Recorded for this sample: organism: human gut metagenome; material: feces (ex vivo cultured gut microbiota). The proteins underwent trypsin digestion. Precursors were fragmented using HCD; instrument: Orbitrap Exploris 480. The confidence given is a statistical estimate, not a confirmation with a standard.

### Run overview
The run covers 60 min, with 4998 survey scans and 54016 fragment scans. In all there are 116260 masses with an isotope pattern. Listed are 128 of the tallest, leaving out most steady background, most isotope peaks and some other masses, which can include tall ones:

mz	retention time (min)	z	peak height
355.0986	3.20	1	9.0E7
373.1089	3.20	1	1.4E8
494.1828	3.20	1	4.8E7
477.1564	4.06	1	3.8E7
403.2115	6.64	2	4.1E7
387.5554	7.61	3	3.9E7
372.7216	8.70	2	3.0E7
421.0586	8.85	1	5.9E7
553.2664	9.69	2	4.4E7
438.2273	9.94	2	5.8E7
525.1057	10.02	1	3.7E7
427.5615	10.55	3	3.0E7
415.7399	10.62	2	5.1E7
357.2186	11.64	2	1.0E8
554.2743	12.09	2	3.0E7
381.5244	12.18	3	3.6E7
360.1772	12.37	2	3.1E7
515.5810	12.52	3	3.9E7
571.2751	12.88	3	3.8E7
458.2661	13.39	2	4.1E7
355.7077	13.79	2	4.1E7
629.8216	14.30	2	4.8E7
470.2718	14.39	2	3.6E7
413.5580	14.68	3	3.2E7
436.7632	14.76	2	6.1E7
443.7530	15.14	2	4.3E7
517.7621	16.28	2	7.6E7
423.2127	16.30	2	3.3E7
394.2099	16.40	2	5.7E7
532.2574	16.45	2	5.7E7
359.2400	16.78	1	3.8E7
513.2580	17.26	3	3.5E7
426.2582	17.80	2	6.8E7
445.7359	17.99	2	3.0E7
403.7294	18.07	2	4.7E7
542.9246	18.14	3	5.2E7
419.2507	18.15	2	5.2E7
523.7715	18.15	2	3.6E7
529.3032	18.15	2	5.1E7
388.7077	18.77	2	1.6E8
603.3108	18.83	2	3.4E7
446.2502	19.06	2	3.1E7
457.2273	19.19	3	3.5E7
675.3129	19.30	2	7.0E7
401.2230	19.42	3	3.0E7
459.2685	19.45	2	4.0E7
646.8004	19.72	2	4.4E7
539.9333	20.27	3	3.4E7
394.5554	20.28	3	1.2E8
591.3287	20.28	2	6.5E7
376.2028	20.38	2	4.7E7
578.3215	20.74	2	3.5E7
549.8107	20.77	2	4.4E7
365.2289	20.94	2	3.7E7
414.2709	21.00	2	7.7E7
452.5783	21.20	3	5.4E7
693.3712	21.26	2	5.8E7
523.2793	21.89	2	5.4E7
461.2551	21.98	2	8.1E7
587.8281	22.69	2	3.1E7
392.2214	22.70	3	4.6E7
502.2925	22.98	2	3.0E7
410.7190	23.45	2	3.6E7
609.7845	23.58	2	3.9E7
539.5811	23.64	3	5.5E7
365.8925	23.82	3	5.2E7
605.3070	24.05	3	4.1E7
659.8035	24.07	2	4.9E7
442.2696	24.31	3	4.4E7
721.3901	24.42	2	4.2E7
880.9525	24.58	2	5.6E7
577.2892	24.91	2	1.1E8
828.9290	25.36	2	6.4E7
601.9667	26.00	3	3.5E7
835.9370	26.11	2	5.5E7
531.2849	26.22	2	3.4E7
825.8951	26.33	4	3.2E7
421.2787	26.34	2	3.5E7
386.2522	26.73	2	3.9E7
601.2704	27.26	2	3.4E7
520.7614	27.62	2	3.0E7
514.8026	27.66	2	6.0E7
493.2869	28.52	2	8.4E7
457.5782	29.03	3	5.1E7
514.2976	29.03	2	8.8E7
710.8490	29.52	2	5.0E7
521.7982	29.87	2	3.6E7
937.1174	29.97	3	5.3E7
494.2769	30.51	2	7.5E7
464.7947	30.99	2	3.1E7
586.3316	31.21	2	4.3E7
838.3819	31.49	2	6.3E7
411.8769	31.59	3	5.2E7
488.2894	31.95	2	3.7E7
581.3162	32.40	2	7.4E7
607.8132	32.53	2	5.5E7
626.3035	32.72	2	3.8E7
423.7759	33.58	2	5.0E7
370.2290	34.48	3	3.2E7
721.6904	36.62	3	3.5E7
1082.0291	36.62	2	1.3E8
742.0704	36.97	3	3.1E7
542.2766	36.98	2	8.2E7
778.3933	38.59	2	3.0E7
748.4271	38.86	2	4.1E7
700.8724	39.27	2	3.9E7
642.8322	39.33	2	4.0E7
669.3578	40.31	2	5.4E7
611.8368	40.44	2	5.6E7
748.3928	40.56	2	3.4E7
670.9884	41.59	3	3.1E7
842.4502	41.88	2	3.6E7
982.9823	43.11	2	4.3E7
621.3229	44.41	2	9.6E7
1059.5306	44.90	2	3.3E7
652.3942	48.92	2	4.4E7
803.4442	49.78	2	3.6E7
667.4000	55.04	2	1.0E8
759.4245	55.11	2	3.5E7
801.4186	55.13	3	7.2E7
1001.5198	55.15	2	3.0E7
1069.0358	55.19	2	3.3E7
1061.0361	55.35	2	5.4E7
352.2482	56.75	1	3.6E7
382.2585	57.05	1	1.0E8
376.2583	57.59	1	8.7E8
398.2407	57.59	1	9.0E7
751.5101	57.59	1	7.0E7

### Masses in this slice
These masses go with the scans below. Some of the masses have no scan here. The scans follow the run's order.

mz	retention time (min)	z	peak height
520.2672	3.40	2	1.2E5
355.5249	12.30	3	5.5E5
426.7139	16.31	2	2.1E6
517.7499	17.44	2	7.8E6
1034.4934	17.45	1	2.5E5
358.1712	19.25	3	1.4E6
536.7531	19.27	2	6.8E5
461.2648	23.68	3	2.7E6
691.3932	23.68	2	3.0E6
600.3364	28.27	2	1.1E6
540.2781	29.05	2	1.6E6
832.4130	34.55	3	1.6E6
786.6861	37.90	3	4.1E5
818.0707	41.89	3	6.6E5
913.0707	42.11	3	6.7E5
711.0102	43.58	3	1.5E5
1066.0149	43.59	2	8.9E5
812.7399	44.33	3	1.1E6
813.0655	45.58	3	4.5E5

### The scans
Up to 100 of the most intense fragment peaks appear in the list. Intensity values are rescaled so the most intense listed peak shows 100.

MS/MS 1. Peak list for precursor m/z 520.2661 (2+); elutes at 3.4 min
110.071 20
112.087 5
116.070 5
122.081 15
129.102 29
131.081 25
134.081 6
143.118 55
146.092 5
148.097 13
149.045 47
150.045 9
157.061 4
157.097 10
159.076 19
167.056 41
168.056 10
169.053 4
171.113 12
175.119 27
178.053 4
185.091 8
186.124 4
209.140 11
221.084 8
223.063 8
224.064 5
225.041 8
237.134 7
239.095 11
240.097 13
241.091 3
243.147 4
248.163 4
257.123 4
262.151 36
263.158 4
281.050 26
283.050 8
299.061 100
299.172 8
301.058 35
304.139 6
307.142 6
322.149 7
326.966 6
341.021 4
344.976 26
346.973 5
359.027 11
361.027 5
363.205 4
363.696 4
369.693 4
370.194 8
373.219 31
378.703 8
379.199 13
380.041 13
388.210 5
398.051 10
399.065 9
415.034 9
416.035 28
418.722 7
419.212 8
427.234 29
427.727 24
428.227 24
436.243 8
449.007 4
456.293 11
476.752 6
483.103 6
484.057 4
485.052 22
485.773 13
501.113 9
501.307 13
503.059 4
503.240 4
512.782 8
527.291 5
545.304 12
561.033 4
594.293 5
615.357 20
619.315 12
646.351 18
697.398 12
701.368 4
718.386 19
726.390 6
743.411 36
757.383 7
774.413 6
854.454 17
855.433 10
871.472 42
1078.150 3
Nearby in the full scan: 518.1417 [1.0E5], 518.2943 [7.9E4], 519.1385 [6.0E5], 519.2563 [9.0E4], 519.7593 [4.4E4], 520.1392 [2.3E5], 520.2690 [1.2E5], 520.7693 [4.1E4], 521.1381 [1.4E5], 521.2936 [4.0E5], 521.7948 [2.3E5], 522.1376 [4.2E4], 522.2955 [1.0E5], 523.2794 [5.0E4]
Ranked matches:
  SPHVNKDSR | 80%
Fragment assignments: 110.071 -> immonium H | 112.087 -> immonium R-NH3 | 157.097 -> a2 | 175.119 -> y1 | 185.091 -> b2 | 262.151 -> y2 | 304.139 -> b3-H2O | 322.149 -> b3 | 428.227 -> y7++ | 476.752 -> y8++ | 619.315 -> y5 | 701.368 -> y6-NH3 | 718.386 -> y6 | 855.433 -> y7

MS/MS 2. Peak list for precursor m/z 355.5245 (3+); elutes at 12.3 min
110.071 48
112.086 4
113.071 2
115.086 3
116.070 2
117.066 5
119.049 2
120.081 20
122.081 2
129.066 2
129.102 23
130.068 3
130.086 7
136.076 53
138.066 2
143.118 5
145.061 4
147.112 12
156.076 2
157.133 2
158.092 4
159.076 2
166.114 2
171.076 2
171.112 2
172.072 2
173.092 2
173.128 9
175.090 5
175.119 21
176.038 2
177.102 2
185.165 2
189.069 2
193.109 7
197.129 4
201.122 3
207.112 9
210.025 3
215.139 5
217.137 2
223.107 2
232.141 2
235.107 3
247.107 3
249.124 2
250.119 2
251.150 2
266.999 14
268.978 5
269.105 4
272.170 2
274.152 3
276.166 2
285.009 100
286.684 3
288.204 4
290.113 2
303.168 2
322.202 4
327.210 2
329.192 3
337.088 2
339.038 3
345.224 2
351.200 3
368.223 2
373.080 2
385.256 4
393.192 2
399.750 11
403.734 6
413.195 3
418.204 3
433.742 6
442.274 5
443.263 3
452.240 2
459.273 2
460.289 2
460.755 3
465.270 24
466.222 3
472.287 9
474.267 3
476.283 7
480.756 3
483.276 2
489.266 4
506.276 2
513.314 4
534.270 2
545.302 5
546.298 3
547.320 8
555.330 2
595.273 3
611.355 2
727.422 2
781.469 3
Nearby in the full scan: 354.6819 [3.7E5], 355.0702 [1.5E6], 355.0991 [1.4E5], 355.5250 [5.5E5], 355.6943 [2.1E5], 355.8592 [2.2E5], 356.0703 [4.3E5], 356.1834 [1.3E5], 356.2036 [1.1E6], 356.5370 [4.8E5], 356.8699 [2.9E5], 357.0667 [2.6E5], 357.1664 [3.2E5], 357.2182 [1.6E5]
Ranked matches:
  SGNYALAGRR | 99%
Fragment assignments: 112.086 -> immonium R-NH3 | 117.066 -> a2 | 136.076 -> immonium Y | 145.061 -> b2 | 158.092 -> y1-NH3 | 166.114 -> y2++ | 175.119 -> y1 | 286.684 -> y5++ | 322.202 -> y6++ | 403.734 -> y7++ | 452.240 -> y8-NH3++ | 459.273 -> y4 | 460.755 -> y8++ | 480.756 -> y9-NH3++ | 489.266 -> y9++ | 555.330 -> y5-NH3

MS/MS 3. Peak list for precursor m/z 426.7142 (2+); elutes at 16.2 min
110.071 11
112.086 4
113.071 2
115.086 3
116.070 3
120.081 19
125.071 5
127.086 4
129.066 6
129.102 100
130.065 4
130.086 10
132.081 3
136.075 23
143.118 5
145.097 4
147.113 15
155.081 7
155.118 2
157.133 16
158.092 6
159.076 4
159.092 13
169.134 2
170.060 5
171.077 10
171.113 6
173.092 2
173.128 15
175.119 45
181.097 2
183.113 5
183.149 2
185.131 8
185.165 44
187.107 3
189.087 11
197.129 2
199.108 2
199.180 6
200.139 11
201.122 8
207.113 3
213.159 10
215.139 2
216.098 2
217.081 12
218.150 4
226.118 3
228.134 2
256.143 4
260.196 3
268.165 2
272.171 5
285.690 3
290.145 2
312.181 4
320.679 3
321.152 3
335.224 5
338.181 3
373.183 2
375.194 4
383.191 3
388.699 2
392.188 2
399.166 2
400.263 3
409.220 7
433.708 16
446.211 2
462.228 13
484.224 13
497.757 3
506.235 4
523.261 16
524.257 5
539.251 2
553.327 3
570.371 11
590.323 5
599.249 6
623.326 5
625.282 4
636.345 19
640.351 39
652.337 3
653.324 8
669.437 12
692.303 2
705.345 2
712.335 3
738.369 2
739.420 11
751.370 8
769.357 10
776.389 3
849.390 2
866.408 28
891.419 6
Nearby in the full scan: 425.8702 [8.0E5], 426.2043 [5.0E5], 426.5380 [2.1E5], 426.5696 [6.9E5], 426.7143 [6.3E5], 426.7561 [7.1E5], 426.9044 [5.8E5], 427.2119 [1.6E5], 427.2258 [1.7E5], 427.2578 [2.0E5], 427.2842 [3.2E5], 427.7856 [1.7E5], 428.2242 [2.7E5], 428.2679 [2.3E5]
Ranked matches:
  TDLNAYR | 95%
Fragment assignments: 112.086 -> immonium R-NH3 | 136.075 -> immonium Y | 158.092 -> y1-NH3 | 175.119 -> y1 | 189.087 -> a2 | 217.081 -> b2 | 321.152 -> y2-NH3 | 338.181 -> y2 | 392.188 -> y3-NH3 | 409.220 -> y3 | 506.235 -> y4-NH3 | 523.261 -> y4 | 636.345 -> y5 | 751.370 -> y6

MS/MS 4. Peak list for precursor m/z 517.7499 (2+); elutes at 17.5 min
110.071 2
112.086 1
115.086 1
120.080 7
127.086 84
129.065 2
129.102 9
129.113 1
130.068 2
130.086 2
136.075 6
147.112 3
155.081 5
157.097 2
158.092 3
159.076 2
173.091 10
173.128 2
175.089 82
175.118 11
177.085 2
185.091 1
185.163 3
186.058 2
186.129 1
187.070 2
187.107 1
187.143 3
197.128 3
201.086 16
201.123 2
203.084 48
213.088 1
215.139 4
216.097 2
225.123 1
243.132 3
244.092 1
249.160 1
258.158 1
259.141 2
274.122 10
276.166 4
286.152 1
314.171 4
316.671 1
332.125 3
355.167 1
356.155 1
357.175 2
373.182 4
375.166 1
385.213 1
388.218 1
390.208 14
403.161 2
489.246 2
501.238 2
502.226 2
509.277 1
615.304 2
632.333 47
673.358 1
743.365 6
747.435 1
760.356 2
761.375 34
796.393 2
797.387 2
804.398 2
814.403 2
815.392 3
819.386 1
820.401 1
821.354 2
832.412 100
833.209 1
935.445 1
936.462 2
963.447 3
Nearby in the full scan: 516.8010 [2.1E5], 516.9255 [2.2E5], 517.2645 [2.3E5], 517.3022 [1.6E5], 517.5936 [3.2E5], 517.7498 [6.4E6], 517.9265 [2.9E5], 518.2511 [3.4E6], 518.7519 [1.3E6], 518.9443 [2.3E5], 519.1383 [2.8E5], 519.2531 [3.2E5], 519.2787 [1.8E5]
Ranked matches:
  AMAELENTR | 98%
Fragment assignments: 112.086 -> immonium R-NH3 | 129.113 -> immonium R | 158.092 -> y1-NH3 | 173.091 -> internal-AE-CO | 175.089 -> a2 | 175.118 -> y1 | 201.086 -> internal-AE | 203.084 -> b2 | 215.139 -> internal-EL-CO | 216.097 -> internal-NT | 225.123 -> internal-EL-H2O | 243.132 -> internal-EL | 244.092 -> internal-EN | 258.158 -> y2-H2O | 259.141 -> y2-NH3 | 274.122 -> b3 | 276.166 -> y2 | 314.171 -> internal-AEL | 316.671 -> y5++ | 332.125 -> internal-MAE | 357.175 -> internal-LEN | 373.182 -> y3-NH3 | 375.166 -> a4 | 390.208 -> y3 | 403.161 -> b4 | 501.238 -> y4-H2O | 502.226 -> y4-NH3 | 615.304 -> y5-NH3 | 632.333 -> y5 | 743.365 -> y6-H2O | 761.375 -> y6 | 814.403 -> y7-H2O | 815.392 -> y7-NH3 | 832.412 -> y7 | 963.447 -> y8

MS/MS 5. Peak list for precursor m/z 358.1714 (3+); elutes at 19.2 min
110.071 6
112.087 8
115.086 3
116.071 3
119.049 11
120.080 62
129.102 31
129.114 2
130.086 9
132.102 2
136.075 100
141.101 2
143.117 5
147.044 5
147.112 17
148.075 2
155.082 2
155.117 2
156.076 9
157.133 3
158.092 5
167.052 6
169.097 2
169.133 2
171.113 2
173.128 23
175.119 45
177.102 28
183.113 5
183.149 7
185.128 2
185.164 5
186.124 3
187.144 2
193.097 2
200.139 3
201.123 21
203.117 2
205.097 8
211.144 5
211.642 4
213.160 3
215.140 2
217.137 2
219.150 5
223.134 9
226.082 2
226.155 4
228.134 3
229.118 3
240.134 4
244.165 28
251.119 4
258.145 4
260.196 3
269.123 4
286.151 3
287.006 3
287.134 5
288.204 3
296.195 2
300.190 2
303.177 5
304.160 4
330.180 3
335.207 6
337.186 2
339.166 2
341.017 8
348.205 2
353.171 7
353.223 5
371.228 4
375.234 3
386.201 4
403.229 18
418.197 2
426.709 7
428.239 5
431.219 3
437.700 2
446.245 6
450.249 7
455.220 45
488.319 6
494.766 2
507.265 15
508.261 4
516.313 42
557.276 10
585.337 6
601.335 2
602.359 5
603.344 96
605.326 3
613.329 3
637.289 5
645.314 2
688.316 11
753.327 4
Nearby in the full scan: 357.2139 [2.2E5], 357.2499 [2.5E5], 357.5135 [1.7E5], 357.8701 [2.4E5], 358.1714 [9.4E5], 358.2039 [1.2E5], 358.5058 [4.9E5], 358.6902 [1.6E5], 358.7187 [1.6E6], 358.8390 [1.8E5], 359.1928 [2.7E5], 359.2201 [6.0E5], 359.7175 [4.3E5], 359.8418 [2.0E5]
Ranked matches:
  YGFMENRR | 99%
Fragment assignments: 112.087 -> immonium R-NH3 | 120.080 -> immonium F | 129.114 -> immonium R | 136.075 -> immonium Y | 158.092 -> y1-NH3 | 175.119 -> y1 | 193.097 -> a2 | 223.134 -> y3++ | 353.171 -> y5++ | 418.197 -> y6-NH3++ | 426.709 -> y6++ | 428.239 -> y3-NH3 | 455.220 -> y7++ | 557.276 -> y4-NH3 | 688.316 -> y5-NH3

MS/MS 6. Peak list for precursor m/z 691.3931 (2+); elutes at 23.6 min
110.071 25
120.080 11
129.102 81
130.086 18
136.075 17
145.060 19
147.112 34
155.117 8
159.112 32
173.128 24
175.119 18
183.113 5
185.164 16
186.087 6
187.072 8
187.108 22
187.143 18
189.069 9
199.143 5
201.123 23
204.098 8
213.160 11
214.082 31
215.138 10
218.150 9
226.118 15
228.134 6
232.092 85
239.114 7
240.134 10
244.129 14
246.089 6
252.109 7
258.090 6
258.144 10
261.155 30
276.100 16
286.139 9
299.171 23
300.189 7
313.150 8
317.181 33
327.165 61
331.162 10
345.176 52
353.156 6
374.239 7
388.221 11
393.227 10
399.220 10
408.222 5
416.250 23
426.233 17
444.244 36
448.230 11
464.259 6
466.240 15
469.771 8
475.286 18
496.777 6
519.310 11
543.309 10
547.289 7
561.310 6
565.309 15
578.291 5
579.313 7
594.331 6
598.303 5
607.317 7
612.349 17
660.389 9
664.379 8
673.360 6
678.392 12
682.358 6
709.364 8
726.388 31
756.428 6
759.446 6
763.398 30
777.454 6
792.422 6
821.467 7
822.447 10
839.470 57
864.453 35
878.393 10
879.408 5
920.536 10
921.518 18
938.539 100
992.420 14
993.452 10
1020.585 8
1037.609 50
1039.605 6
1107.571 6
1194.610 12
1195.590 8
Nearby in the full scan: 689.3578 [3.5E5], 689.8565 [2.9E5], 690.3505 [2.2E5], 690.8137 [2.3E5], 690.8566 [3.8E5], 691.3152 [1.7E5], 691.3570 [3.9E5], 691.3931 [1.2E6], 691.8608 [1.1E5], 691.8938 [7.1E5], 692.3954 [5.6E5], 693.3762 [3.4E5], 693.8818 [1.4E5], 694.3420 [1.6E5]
Ranked matches:
  SGSLVVINHTINK | 99%
Fragment assignments: 110.071 -> immonium H | 129.102 -> y1-H2O | 130.086 -> y1-NH3 | 145.060 -> b2 | 147.112 -> y1 | 173.128 -> internal-SL-CO | 183.113 -> internal-SL-H2O | 185.164 -> internal-LV-CO | 187.143 -> internal-TI-CO | 199.143 -> internal-VV | 201.123 -> internal-SL | 204.098 -> a3 | 213.160 -> internal-LV | 214.082 -> b3-H2O | 215.138 -> internal-TI | 228.134 -> internal-IN | 232.092 -> b3 | 239.114 -> internal-HT | 240.134 -> internal-GSL-H2O | 244.129 -> y2-NH3 | 252.109 -> internal-NH | 258.144 -> internal-GSL | 261.155 -> y2 | 300.189 -> internal-SLV | 317.181 -> a4 | 327.165 -> b4-H2O | 345.176 -> b4 | 353.156 -> internal-NHT | 374.239 -> y3 | 416.250 -> a5 | 426.233 -> b5-H2O | 444.244 -> b5 | 464.259 -> internal-VINH | 466.240 -> internal-INHT | 469.771 -> y8++ | 475.286 -> y4 | 519.310 -> y9++ | 543.309 -> b6 | 594.331 -> y5-H2O | 612.349 -> y5 | 709.364 -> y6-NH3 | 726.388 -> y6 | 821.467 -> y7-H2O | 822.447 -> y7-NH3 | 839.470 -> y7 | 920.536 -> y8-H2O | 921.518 -> y8-NH3 | 938.539 -> y8 | 1020.585 -> y9-NH3 | 1037.609 -> y9

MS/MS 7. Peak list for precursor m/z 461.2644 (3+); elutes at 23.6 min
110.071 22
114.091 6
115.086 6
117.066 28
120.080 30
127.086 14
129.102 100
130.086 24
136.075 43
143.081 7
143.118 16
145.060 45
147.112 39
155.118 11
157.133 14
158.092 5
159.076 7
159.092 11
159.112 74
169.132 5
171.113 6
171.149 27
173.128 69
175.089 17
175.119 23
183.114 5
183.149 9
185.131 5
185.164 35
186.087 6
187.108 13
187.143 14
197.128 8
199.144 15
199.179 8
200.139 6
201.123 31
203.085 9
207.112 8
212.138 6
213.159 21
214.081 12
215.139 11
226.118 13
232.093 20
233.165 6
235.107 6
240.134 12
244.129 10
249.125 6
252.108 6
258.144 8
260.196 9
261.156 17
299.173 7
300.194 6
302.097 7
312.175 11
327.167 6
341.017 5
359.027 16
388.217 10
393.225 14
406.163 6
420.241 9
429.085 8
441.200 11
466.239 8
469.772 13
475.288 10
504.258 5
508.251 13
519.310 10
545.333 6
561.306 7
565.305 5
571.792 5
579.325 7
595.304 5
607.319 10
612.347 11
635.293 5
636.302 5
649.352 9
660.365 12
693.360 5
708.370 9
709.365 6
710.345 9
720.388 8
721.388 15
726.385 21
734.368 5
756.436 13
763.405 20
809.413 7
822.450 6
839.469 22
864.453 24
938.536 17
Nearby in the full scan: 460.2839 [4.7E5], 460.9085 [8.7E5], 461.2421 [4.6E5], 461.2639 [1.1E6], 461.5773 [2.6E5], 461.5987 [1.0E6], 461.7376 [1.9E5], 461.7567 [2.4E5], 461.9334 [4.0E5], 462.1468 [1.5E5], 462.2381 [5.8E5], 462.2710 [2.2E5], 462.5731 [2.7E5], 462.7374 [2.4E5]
The same neutral mass as scan 6, in a different charge state and at about the same time. Shared peaks include scan 6's y2, y4, y5, y6, y7, y8, y8++ and y9++.
Ranked matches:
  SGSLVVINHTINK | 99%
Fragment assignments: 110.071 -> immonium H | 117.066 -> a2 | 129.102 -> y1-H2O | 130.086 -> y1-NH3 | 145.060 -> b2 | 147.112 -> y1 | 214.081 -> b3-H2O | 232.093 -> b3 | 240.134 -> internal-GSL-H2O | 244.129 -> y2-NH3 | 258.144 -> internal-GSL | 261.156 -> y2 | 300.194 -> internal-SLV | 327.167 -> b4-H2O | 420.241 -> y7++ | 466.239 -> internal-INHT | 469.772 -> y8++ | 475.288 -> y4 | 519.310 -> y9++ | 612.347 -> y5 | 708.370 -> y6-H2O | 709.365 -> y6-NH3 | 726.385 -> y6 | 822.450 -> y7-NH3 | 839.469 -> y7 | 938.536 -> y8

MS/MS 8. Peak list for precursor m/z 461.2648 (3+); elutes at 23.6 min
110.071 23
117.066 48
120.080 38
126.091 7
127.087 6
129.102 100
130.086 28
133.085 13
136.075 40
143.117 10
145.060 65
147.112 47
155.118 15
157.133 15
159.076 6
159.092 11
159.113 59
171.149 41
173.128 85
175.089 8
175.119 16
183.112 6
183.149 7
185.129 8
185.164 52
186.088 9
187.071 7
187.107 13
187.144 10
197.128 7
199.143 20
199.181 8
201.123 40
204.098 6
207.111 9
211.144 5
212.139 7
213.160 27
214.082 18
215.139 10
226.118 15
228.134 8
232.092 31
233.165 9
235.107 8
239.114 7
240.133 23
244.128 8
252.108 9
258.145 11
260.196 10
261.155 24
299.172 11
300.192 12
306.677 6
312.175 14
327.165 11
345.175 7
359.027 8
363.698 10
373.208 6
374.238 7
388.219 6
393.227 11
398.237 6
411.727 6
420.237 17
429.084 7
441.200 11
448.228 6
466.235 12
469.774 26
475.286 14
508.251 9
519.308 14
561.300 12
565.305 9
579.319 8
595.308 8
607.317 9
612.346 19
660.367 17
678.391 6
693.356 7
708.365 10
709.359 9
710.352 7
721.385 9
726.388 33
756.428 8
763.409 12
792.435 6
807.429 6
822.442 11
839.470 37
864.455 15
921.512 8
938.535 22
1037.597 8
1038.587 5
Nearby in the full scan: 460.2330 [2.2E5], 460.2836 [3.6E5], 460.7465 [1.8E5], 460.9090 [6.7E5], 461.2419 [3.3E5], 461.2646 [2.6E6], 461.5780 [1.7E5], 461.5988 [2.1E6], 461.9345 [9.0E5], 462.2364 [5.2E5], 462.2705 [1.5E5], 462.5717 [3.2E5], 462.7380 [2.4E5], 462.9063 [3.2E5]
Same neutral mass as scan 6, in a different charge state and at about the same time. The peaks in common include scan 6's y3, y4, y5, y6, y7, y8, y8++ and y9++.
Ranked matches:
  SGSLVVINHTINK | 99%
Fragment assignments: 110.071 -> immonium H | 117.066 -> a2 | 129.102 -> y1-H2O | 130.086 -> y1-NH3 | 145.060 -> b2 | 147.112 -> y1 | 204.098 -> a3 | 214.082 -> b3-H2O | 232.092 -> b3 | 240.133 -> internal-GSL-H2O | 244.128 -> y2-NH3 | 258.145 -> internal-GSL | 261.155 -> y2 | 300.192 -> internal-SLV | 306.677 -> y5++ | 327.165 -> b4-H2O | 345.175 -> b4 | 363.698 -> y6++ | 374.238 -> y3 | 411.727 -> y7-NH3++ | 420.237 -> y7++ | 469.774 -> y8++ | 475.286 -> y4 | 519.308 -> y9++ | 612.346 -> y5 | 709.359 -> y6-NH3 | 726.388 -> y6 | 822.442 -> y7-NH3 | 839.470 -> y7 | 921.512 -> y8-NH3 | 938.535 -> y8

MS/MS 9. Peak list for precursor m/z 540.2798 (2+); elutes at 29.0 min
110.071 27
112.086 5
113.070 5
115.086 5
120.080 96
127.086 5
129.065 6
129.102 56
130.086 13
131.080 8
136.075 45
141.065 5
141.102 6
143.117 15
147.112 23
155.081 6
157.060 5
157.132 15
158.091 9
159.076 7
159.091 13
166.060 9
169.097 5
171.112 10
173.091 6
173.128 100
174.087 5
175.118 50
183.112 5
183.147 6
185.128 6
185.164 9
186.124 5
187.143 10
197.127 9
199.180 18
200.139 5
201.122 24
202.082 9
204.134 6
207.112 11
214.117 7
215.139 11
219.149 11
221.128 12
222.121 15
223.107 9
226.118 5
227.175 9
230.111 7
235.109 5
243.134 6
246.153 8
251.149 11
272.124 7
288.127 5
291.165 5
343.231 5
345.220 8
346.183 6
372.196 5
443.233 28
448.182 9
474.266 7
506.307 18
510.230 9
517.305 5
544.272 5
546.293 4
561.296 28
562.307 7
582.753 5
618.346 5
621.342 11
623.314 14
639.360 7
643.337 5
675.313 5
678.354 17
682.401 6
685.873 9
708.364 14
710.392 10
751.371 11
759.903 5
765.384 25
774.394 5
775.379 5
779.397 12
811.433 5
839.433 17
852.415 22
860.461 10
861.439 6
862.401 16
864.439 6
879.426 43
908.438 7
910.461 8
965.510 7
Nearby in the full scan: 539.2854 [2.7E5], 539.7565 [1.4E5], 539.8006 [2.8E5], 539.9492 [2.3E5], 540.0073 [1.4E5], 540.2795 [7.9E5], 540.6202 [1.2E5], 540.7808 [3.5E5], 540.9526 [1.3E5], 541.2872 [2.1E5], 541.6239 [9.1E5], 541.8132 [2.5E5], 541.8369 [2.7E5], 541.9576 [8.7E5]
Ranked matches:
  SLNSGDFLAR | 99%
Fragment assignments: 112.086 -> immonium R-NH3 | 120.080 -> immonium F | 158.091 -> y1-NH3 | 173.128 -> a2 | 175.118 -> y1 | 183.112 -> b2-H2O | 201.122 -> b2 | 246.153 -> y2 | 506.307 -> y4 | 678.354 -> y6 | 765.384 -> y7 | 862.401 -> y8-NH3 | 879.426 -> y8

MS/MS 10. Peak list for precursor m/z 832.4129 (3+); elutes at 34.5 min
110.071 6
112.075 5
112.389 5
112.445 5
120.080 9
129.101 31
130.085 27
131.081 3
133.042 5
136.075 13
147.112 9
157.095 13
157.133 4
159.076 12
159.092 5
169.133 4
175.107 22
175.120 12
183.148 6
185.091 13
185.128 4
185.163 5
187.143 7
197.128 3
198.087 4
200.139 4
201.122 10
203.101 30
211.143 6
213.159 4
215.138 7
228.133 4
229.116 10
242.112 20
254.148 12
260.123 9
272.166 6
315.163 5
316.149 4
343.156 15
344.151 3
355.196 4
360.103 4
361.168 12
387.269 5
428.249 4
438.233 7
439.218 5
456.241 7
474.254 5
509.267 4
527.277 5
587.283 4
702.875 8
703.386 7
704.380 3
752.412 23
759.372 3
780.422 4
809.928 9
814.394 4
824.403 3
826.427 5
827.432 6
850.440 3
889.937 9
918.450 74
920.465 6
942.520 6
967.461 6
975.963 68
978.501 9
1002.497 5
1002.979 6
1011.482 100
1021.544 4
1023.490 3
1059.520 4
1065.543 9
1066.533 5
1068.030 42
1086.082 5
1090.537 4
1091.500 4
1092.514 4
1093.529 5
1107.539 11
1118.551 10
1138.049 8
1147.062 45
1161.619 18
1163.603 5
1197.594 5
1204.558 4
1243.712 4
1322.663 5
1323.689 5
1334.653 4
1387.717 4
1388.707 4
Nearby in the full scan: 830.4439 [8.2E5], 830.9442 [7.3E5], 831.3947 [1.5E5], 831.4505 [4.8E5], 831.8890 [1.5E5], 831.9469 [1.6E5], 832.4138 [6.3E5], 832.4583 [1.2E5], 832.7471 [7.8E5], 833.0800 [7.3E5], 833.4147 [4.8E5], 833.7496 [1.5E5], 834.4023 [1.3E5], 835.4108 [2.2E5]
Ranked matches:
  TTGTLADGC(cam)DVSRPGNLTYEIVR | 99%
Fragment assignments: 131.081 -> internal-TG-CO | 133.042 -> immonium C(cam) | 136.075 -> immonium Y | 157.133 -> internal-LA-CO | 159.076 -> internal-TG | 175.107 -> a2 | 175.120 -> y1 | 185.091 -> b2-H2O | 185.128 -> internal-LA | 185.163 -> internal-IV-CO | 187.143 -> internal-TL-CO | 197.128 -> internal-TL-H2O | 200.139 -> internal-NL-CO | 203.101 -> b2 | 213.159 -> internal-IV | 215.138 -> internal-TL | 228.133 -> internal-NL | 242.112 -> b3-H2O | 260.123 -> b3 | 343.156 -> b4-H2O | 361.168 -> b4 | 387.269 -> y3 | 456.241 -> b5-H2O | 474.254 -> b5 | 527.277 -> b6-H2O | 702.875 -> y12++ | 752.412 -> y13++ | 780.422 -> y6 | 809.928 -> y14++ | 889.937 -> y15++ | 918.450 -> y16++ | 967.461 -> y17-NH3++ | 975.963 -> y17++ | 1002.979 -> y18-NH3++ | 1011.482 -> y18++ | 1059.520 -> y19-NH3++ | 1068.030 -> y19++ | 1118.551 -> y20++ | 1138.049 -> y21-H2O++ | 1147.062 -> y21++ | 1161.619 -> y10 | 1197.594 -> y22++ | 1387.717 -> y12-NH3

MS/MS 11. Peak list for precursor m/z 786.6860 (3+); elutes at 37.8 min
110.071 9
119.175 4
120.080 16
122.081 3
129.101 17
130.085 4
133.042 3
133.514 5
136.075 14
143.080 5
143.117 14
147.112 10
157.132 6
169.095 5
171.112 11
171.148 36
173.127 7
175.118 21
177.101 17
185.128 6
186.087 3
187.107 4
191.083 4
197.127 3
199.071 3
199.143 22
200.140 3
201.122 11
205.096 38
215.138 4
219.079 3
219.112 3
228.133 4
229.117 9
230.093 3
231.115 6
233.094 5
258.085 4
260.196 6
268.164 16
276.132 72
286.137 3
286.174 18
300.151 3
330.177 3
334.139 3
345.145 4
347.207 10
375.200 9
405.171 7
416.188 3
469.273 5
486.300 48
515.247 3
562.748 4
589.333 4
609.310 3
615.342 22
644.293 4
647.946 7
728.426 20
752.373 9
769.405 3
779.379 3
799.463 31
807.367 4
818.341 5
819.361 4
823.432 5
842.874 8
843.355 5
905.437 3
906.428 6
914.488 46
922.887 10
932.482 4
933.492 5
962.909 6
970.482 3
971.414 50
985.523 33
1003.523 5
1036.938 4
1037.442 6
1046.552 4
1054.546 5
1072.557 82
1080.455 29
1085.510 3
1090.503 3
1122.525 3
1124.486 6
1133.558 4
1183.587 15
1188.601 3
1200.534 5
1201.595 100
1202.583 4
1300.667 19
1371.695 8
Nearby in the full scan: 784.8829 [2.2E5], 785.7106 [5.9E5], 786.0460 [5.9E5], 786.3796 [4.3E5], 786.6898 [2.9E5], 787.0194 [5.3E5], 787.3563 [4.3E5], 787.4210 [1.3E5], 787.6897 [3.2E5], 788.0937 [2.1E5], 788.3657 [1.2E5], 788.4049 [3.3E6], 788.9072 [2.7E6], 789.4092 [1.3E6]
Ranked matches:
  VVSMPC(cam)ANLFDEQDEEYRR | 99%
Fragment assignments: 120.080 -> immonium F | 133.042 -> immonium C(cam) | 136.075 -> immonium Y | 171.148 -> a2 | 175.118 -> y1 | 199.143 -> b2 | 268.164 -> b3-H2O | 286.174 -> b3 | 375.200 -> internal-NLF | 562.748 -> y8++ | 752.373 -> y5 | 807.367 -> y12++ | 842.874 -> y13++ | 922.887 -> y14++ | 962.909 -> y15-NH3++ | 971.414 -> y15++ | 1036.938 -> y16++ | 1037.442 -> y16++ M+1 | 1080.455 -> y17++ | 1124.486 -> y8

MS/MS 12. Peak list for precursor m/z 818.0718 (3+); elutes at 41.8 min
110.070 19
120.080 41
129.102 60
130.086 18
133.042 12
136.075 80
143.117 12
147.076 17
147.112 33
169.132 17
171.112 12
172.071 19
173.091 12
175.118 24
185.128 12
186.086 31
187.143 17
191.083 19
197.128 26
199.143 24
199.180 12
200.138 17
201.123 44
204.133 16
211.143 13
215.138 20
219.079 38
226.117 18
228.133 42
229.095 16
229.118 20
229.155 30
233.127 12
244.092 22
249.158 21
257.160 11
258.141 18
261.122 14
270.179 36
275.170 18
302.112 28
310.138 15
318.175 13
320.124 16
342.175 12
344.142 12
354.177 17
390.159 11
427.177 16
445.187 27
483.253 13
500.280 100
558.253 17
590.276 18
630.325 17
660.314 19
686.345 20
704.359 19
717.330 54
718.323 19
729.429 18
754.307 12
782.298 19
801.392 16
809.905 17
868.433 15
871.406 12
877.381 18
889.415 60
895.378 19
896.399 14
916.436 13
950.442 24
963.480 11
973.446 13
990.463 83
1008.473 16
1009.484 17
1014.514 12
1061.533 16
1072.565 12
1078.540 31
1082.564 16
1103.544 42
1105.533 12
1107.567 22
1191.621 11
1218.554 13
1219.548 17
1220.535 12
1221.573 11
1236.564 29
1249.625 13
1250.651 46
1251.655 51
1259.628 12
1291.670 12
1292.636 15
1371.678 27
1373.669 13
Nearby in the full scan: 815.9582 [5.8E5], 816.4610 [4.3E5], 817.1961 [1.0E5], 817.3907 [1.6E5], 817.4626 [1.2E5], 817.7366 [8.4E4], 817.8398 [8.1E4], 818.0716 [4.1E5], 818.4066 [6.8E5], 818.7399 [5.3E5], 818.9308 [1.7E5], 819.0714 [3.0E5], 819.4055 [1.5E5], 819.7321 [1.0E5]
Ranked matches:
  M(ox)ATFGGNSIINGGILTATGC(cam)PQQK | 99%
Fragment assignments: 120.080 -> immonium F | 129.102 -> y1-H2O | 130.086 -> y1-NH3 | 133.042 -> immonium C(cam) | 147.112 -> y1 | 191.083 -> a2 | 219.079 -> b2 | 228.133 -> internal-GGI | 257.160 -> y2-H2O | 258.141 -> y2-NH3 | 275.170 -> y2 | 302.112 -> b3-H2O | 320.124 -> b3 | 342.175 -> internal-INGG | 354.177 -> internal-PQQ | 483.253 -> y4-NH3 | 500.280 -> y4 | 660.314 -> y5 | 717.330 -> y6 | 871.406 -> y8-H2O | 877.381 -> b9-H2O | 889.415 -> y8 | 990.463 -> y9 | 1008.473 -> b10 | 1009.484 -> b10 M+1 | 1103.544 -> y10 | 1218.554 -> b13-H2O | 1219.548 -> b13-H2O M+1 | 1236.564 -> b13
Looks chimeric with: DIDTLKDFIQENGK, 2+, precursor 818.41. Ions: 204.133 -> y2 | 229.118 -> b2 | 318.175 -> y3 | 344.142 -> b3 | 801.392 -> b7 | 1078.540 -> y9

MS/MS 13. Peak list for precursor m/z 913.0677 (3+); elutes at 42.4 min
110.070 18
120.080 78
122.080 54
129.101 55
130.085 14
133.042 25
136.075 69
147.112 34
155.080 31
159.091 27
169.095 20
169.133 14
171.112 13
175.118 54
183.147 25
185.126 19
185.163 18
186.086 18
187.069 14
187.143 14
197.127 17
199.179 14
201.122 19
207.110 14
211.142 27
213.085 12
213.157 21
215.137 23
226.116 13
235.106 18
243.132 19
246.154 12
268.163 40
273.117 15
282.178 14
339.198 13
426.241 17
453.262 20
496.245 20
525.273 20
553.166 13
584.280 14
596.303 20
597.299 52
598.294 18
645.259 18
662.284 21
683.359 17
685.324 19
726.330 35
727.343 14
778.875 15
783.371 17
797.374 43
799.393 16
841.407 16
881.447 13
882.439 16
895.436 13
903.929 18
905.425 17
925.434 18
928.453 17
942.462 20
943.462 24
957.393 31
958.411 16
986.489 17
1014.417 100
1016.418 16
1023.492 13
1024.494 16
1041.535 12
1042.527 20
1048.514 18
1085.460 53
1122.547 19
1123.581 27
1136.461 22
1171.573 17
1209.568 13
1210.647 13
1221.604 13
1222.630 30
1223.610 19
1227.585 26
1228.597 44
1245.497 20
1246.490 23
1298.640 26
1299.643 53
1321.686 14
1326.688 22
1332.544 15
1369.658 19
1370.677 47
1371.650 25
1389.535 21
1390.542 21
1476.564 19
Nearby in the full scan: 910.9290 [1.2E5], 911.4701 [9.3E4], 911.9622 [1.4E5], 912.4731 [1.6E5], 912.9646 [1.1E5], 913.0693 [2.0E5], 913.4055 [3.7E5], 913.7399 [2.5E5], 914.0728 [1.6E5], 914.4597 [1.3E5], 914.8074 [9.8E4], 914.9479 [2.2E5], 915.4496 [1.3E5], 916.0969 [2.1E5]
Ranked matches:
  GSQFNQPLLEFSGSC(cam)AGC(cam)AETSYAR | 99%
Fragment assignments: 120.080 -> immonium F | 133.042 -> immonium C(cam) | 136.075 -> immonium Y | 175.118 -> y1 | 246.154 -> y2 | 273.117 -> b3 | 339.198 -> internal-QPL | 496.245 -> y4 | 597.299 -> y5 | 645.259 -> b6-NH3 | 662.284 -> b6 | 726.330 -> y6 | 797.374 -> y7 | 957.393 -> y8 | 1014.417 -> y9 | 1085.460 -> y10 | 1245.497 -> y11 | 1246.490 -> y11 M+1 | 1332.544 -> y12 | 1389.535 -> y13 | 1390.542 -> y13 M+1 | 1476.564 -> y14

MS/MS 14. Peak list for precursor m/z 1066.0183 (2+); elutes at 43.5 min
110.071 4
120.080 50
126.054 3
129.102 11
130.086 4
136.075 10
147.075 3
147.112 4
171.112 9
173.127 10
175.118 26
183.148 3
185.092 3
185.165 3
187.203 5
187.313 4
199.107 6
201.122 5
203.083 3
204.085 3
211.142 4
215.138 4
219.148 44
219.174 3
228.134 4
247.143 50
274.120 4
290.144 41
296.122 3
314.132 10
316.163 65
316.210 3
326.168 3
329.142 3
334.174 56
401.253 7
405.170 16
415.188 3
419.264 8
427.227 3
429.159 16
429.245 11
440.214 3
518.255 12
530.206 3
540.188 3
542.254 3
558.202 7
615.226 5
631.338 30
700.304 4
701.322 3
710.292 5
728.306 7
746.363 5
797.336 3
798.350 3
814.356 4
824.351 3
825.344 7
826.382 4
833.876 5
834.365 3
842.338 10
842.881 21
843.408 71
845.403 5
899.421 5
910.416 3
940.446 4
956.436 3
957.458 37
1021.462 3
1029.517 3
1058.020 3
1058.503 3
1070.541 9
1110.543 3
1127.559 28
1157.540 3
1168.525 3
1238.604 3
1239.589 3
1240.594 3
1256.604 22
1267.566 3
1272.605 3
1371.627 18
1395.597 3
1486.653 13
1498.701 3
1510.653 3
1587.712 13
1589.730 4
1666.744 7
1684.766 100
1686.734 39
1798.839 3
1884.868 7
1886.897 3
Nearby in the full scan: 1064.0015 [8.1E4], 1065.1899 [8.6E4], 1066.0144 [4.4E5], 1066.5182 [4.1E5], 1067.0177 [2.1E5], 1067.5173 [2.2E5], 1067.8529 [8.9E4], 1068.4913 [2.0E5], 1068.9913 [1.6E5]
Ranked matches:
  FVSLPTDDEGLNPDLIDDR | 99%
Fragment assignments: 120.080 -> immonium F | 171.112 -> internal-GL | 173.127 -> internal-SL-CO | 175.118 -> y1 | 183.148 -> internal-LP-CO | 199.107 -> internal-PT | 201.122 -> internal-SL | 211.142 -> internal-LP | 219.148 -> a2 | 228.134 -> internal-LN | 247.143 -> b2 | 290.144 -> y2 | 296.122 -> internal-PTD-H2O | 314.132 -> internal-PTD | 316.163 -> b3-H2O | 326.168 -> internal-PDL | 334.174 -> b3 | 405.170 -> y3 | 429.159 -> internal-PTDD | 429.245 -> b4-H2O | 440.214 -> internal-LNPD | 518.255 -> y4 | 558.202 -> internal-PTDDE | 615.226 -> internal-PTDDEG | 631.338 -> y5 | 746.363 -> y6 | 826.382 -> y7-NH3 | 833.876 -> y15-H2O++ | 834.365 -> y15-NH3++ | 842.881 -> y15++ | 843.408 -> y7 | 899.421 -> y16++ | 957.458 -> y8 | 1070.541 -> y9 | 1110.543 -> y10-NH3 | 1127.559 -> y10 | 1238.604 -> y11-H2O | 1239.589 -> y11-NH3 | 1240.594 -> y11-NH3 M+1 | 1256.604 -> y11 | 1371.627 -> y12 | 1486.653 -> y13 | 1587.712 -> y14 | 1666.744 -> y15-H2O | 1684.766 -> y15 | 1884.868 -> y17

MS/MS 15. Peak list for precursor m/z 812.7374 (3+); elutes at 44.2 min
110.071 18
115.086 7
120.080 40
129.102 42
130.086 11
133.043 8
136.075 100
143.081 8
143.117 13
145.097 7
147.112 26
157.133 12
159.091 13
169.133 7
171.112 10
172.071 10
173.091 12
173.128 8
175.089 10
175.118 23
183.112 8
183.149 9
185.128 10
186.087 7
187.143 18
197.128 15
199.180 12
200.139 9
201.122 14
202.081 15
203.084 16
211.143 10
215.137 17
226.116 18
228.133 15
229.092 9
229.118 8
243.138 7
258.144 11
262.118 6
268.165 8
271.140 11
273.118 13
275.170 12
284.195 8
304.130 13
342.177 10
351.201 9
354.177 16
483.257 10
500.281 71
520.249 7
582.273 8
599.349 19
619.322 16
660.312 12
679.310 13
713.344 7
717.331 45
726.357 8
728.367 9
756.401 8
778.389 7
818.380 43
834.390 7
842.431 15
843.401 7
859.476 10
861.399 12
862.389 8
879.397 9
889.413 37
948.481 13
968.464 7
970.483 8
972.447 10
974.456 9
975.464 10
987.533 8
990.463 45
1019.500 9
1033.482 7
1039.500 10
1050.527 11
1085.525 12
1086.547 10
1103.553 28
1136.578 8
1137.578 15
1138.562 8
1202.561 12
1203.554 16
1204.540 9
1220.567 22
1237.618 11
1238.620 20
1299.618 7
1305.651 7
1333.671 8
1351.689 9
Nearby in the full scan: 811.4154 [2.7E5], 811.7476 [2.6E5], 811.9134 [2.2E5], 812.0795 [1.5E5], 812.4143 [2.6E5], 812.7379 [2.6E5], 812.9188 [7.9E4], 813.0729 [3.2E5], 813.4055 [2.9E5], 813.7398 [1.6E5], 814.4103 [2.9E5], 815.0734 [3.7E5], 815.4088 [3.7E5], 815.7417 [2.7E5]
Relative to scan 12, the neutral mass is about 16.00 Da lighter. Shared peaks include that scan's y1, y2, y4, y5, y6, y8, y9 and y10. Shifted by that mass: that scan's b13 to 1220.567.
Ranked matches:
  MATFGGNSIINGGILTATGC(cam)PQQK | 99%
Fragment assignments: 120.080 -> immonium F | 129.102 -> y1-H2O | 130.086 -> y1-NH3 | 133.043 -> immonium C(cam) | 147.112 -> y1 | 175.089 -> a2 | 203.084 -> b2 | 228.133 -> internal-GGI | 229.092 -> internal-GGN | 258.144 -> y2-NH3 | 262.118 -> internal-FGG | 275.170 -> y2 | 284.195 -> internal-GIL | 304.130 -> b3 | 342.177 -> internal-INGG | 354.177 -> internal-PQQ | 483.257 -> y4-NH3 | 500.281 -> y4 | 660.312 -> y5 | 717.331 -> y6 | 818.380 -> y7 | 879.397 -> b9 | 889.413 -> y8 | 972.447 -> y9-H2O | 975.464 -> b10-NH3 | 990.463 -> y9 | 1103.553 -> y10 | 1202.561 -> b13-H2O | 1203.554 -> b13-H2O M+1 | 1220.567 -> b13
Looks chimeric with: NSALTSTGLVPFMER, 2+, precursor 811.91. Ions: 175.118 -> y1 | 202.081 -> b2 | 273.118 -> b3 | 778.389 -> y6 | 1136.578 -> y10 | 1237.618 -> y11

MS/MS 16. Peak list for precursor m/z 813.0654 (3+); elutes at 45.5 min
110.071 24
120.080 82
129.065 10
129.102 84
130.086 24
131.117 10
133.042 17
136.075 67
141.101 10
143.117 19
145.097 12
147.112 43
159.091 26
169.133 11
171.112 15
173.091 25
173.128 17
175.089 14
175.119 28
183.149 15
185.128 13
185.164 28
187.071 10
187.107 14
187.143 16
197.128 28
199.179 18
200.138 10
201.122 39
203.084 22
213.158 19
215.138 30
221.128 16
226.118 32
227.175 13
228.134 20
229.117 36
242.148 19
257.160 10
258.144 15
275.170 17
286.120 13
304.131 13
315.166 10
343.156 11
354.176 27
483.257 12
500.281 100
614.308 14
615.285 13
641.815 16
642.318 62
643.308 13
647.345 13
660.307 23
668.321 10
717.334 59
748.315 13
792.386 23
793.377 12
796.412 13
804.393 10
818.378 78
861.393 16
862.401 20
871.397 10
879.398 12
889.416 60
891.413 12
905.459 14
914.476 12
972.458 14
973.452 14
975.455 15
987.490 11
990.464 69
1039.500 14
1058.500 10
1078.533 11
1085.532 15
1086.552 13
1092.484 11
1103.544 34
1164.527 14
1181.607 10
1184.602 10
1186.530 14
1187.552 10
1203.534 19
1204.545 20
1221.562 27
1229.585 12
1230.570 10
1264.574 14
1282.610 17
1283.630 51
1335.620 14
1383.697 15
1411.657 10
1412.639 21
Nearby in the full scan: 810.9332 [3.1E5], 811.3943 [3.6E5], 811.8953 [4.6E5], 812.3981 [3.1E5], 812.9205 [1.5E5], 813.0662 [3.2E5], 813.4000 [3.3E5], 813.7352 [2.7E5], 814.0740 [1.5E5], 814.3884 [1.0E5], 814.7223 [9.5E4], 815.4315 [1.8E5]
Compared with scan 15, this peptide measures about 0.98 Da heavier. Shared peaks include that scan's y2, y4, y5, y6, y7, y8, y9 and y10. Shifted by that mass: that scan's b13 to 1221.562.
Ranked matches:
  MATFGGNSIIN(deam)GGILTATGC(cam)PQQK | 90%
Fragment assignments: 120.080 -> immonium F | 129.102 -> y1-H2O | 130.086 -> y1-NH3 | 133.042 -> immonium C(cam) | 147.112 -> y1 | 175.089 -> a2 | 203.084 -> b2 | 228.134 -> internal-GGI | 257.160 -> y2-H2O | 258.144 -> y2-NH3 | 275.170 -> y2 | 286.120 -> b3-H2O | 304.131 -> b3 | 315.166 -> internal-NSI | 354.176 -> internal-PQQ | 483.257 -> y4-NH3 | 500.281 -> y4 | 660.307 -> y5 | 717.334 -> y6 | 818.378 -> y7 | 861.393 -> b9-H2O | 871.397 -> y8-H2O | 879.398 -> b9 | 889.416 -> y8 | 972.458 -> y9-H2O | 975.455 -> b10-NH3 | 990.464 -> y9 | 1085.532 -> y10-H2O | 1103.544 -> y10 | 1164.527 -> b12 | 1203.534 -> b13-H2O | 1204.545 -> b13-H2O M+1 | 1221.562 -> b13

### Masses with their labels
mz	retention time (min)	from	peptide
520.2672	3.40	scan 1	SPHVNKDSR (uncertain)
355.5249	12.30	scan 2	SGNYALAGRR
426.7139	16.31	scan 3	TDLNAYR
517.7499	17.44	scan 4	AMAELENTR
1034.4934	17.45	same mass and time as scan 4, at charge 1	AMAELENTR
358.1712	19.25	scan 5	YGFMENRR
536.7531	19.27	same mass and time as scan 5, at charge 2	YGFMENRR
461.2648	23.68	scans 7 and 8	SGSLVVINHTINK
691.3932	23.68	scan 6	SGSLVVINHTINK
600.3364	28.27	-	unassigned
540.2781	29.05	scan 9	SLNSGDFLAR
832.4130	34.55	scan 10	TTGTLADGC(cam)DVSRPGNLTYEIVR
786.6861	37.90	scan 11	VVSMPC(cam)ANLFDEQDEEYRR
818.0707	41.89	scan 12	M(ox)ATFGGNSIINGGILTATGC(cam)PQQK
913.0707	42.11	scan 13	GSQFNQPLLEFSGSC(cam)AGC(cam)AETSYAR
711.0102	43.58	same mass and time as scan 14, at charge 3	FVSLPTDDEGLNPDLIDDR
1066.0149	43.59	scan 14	FVSLPTDDEGLNPDLIDDR
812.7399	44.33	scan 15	MATFGGNSIINGGILTATGC(cam)PQQK
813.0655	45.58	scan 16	MATFGGNSIIN(deam)GGILTATGC(cam)PQQK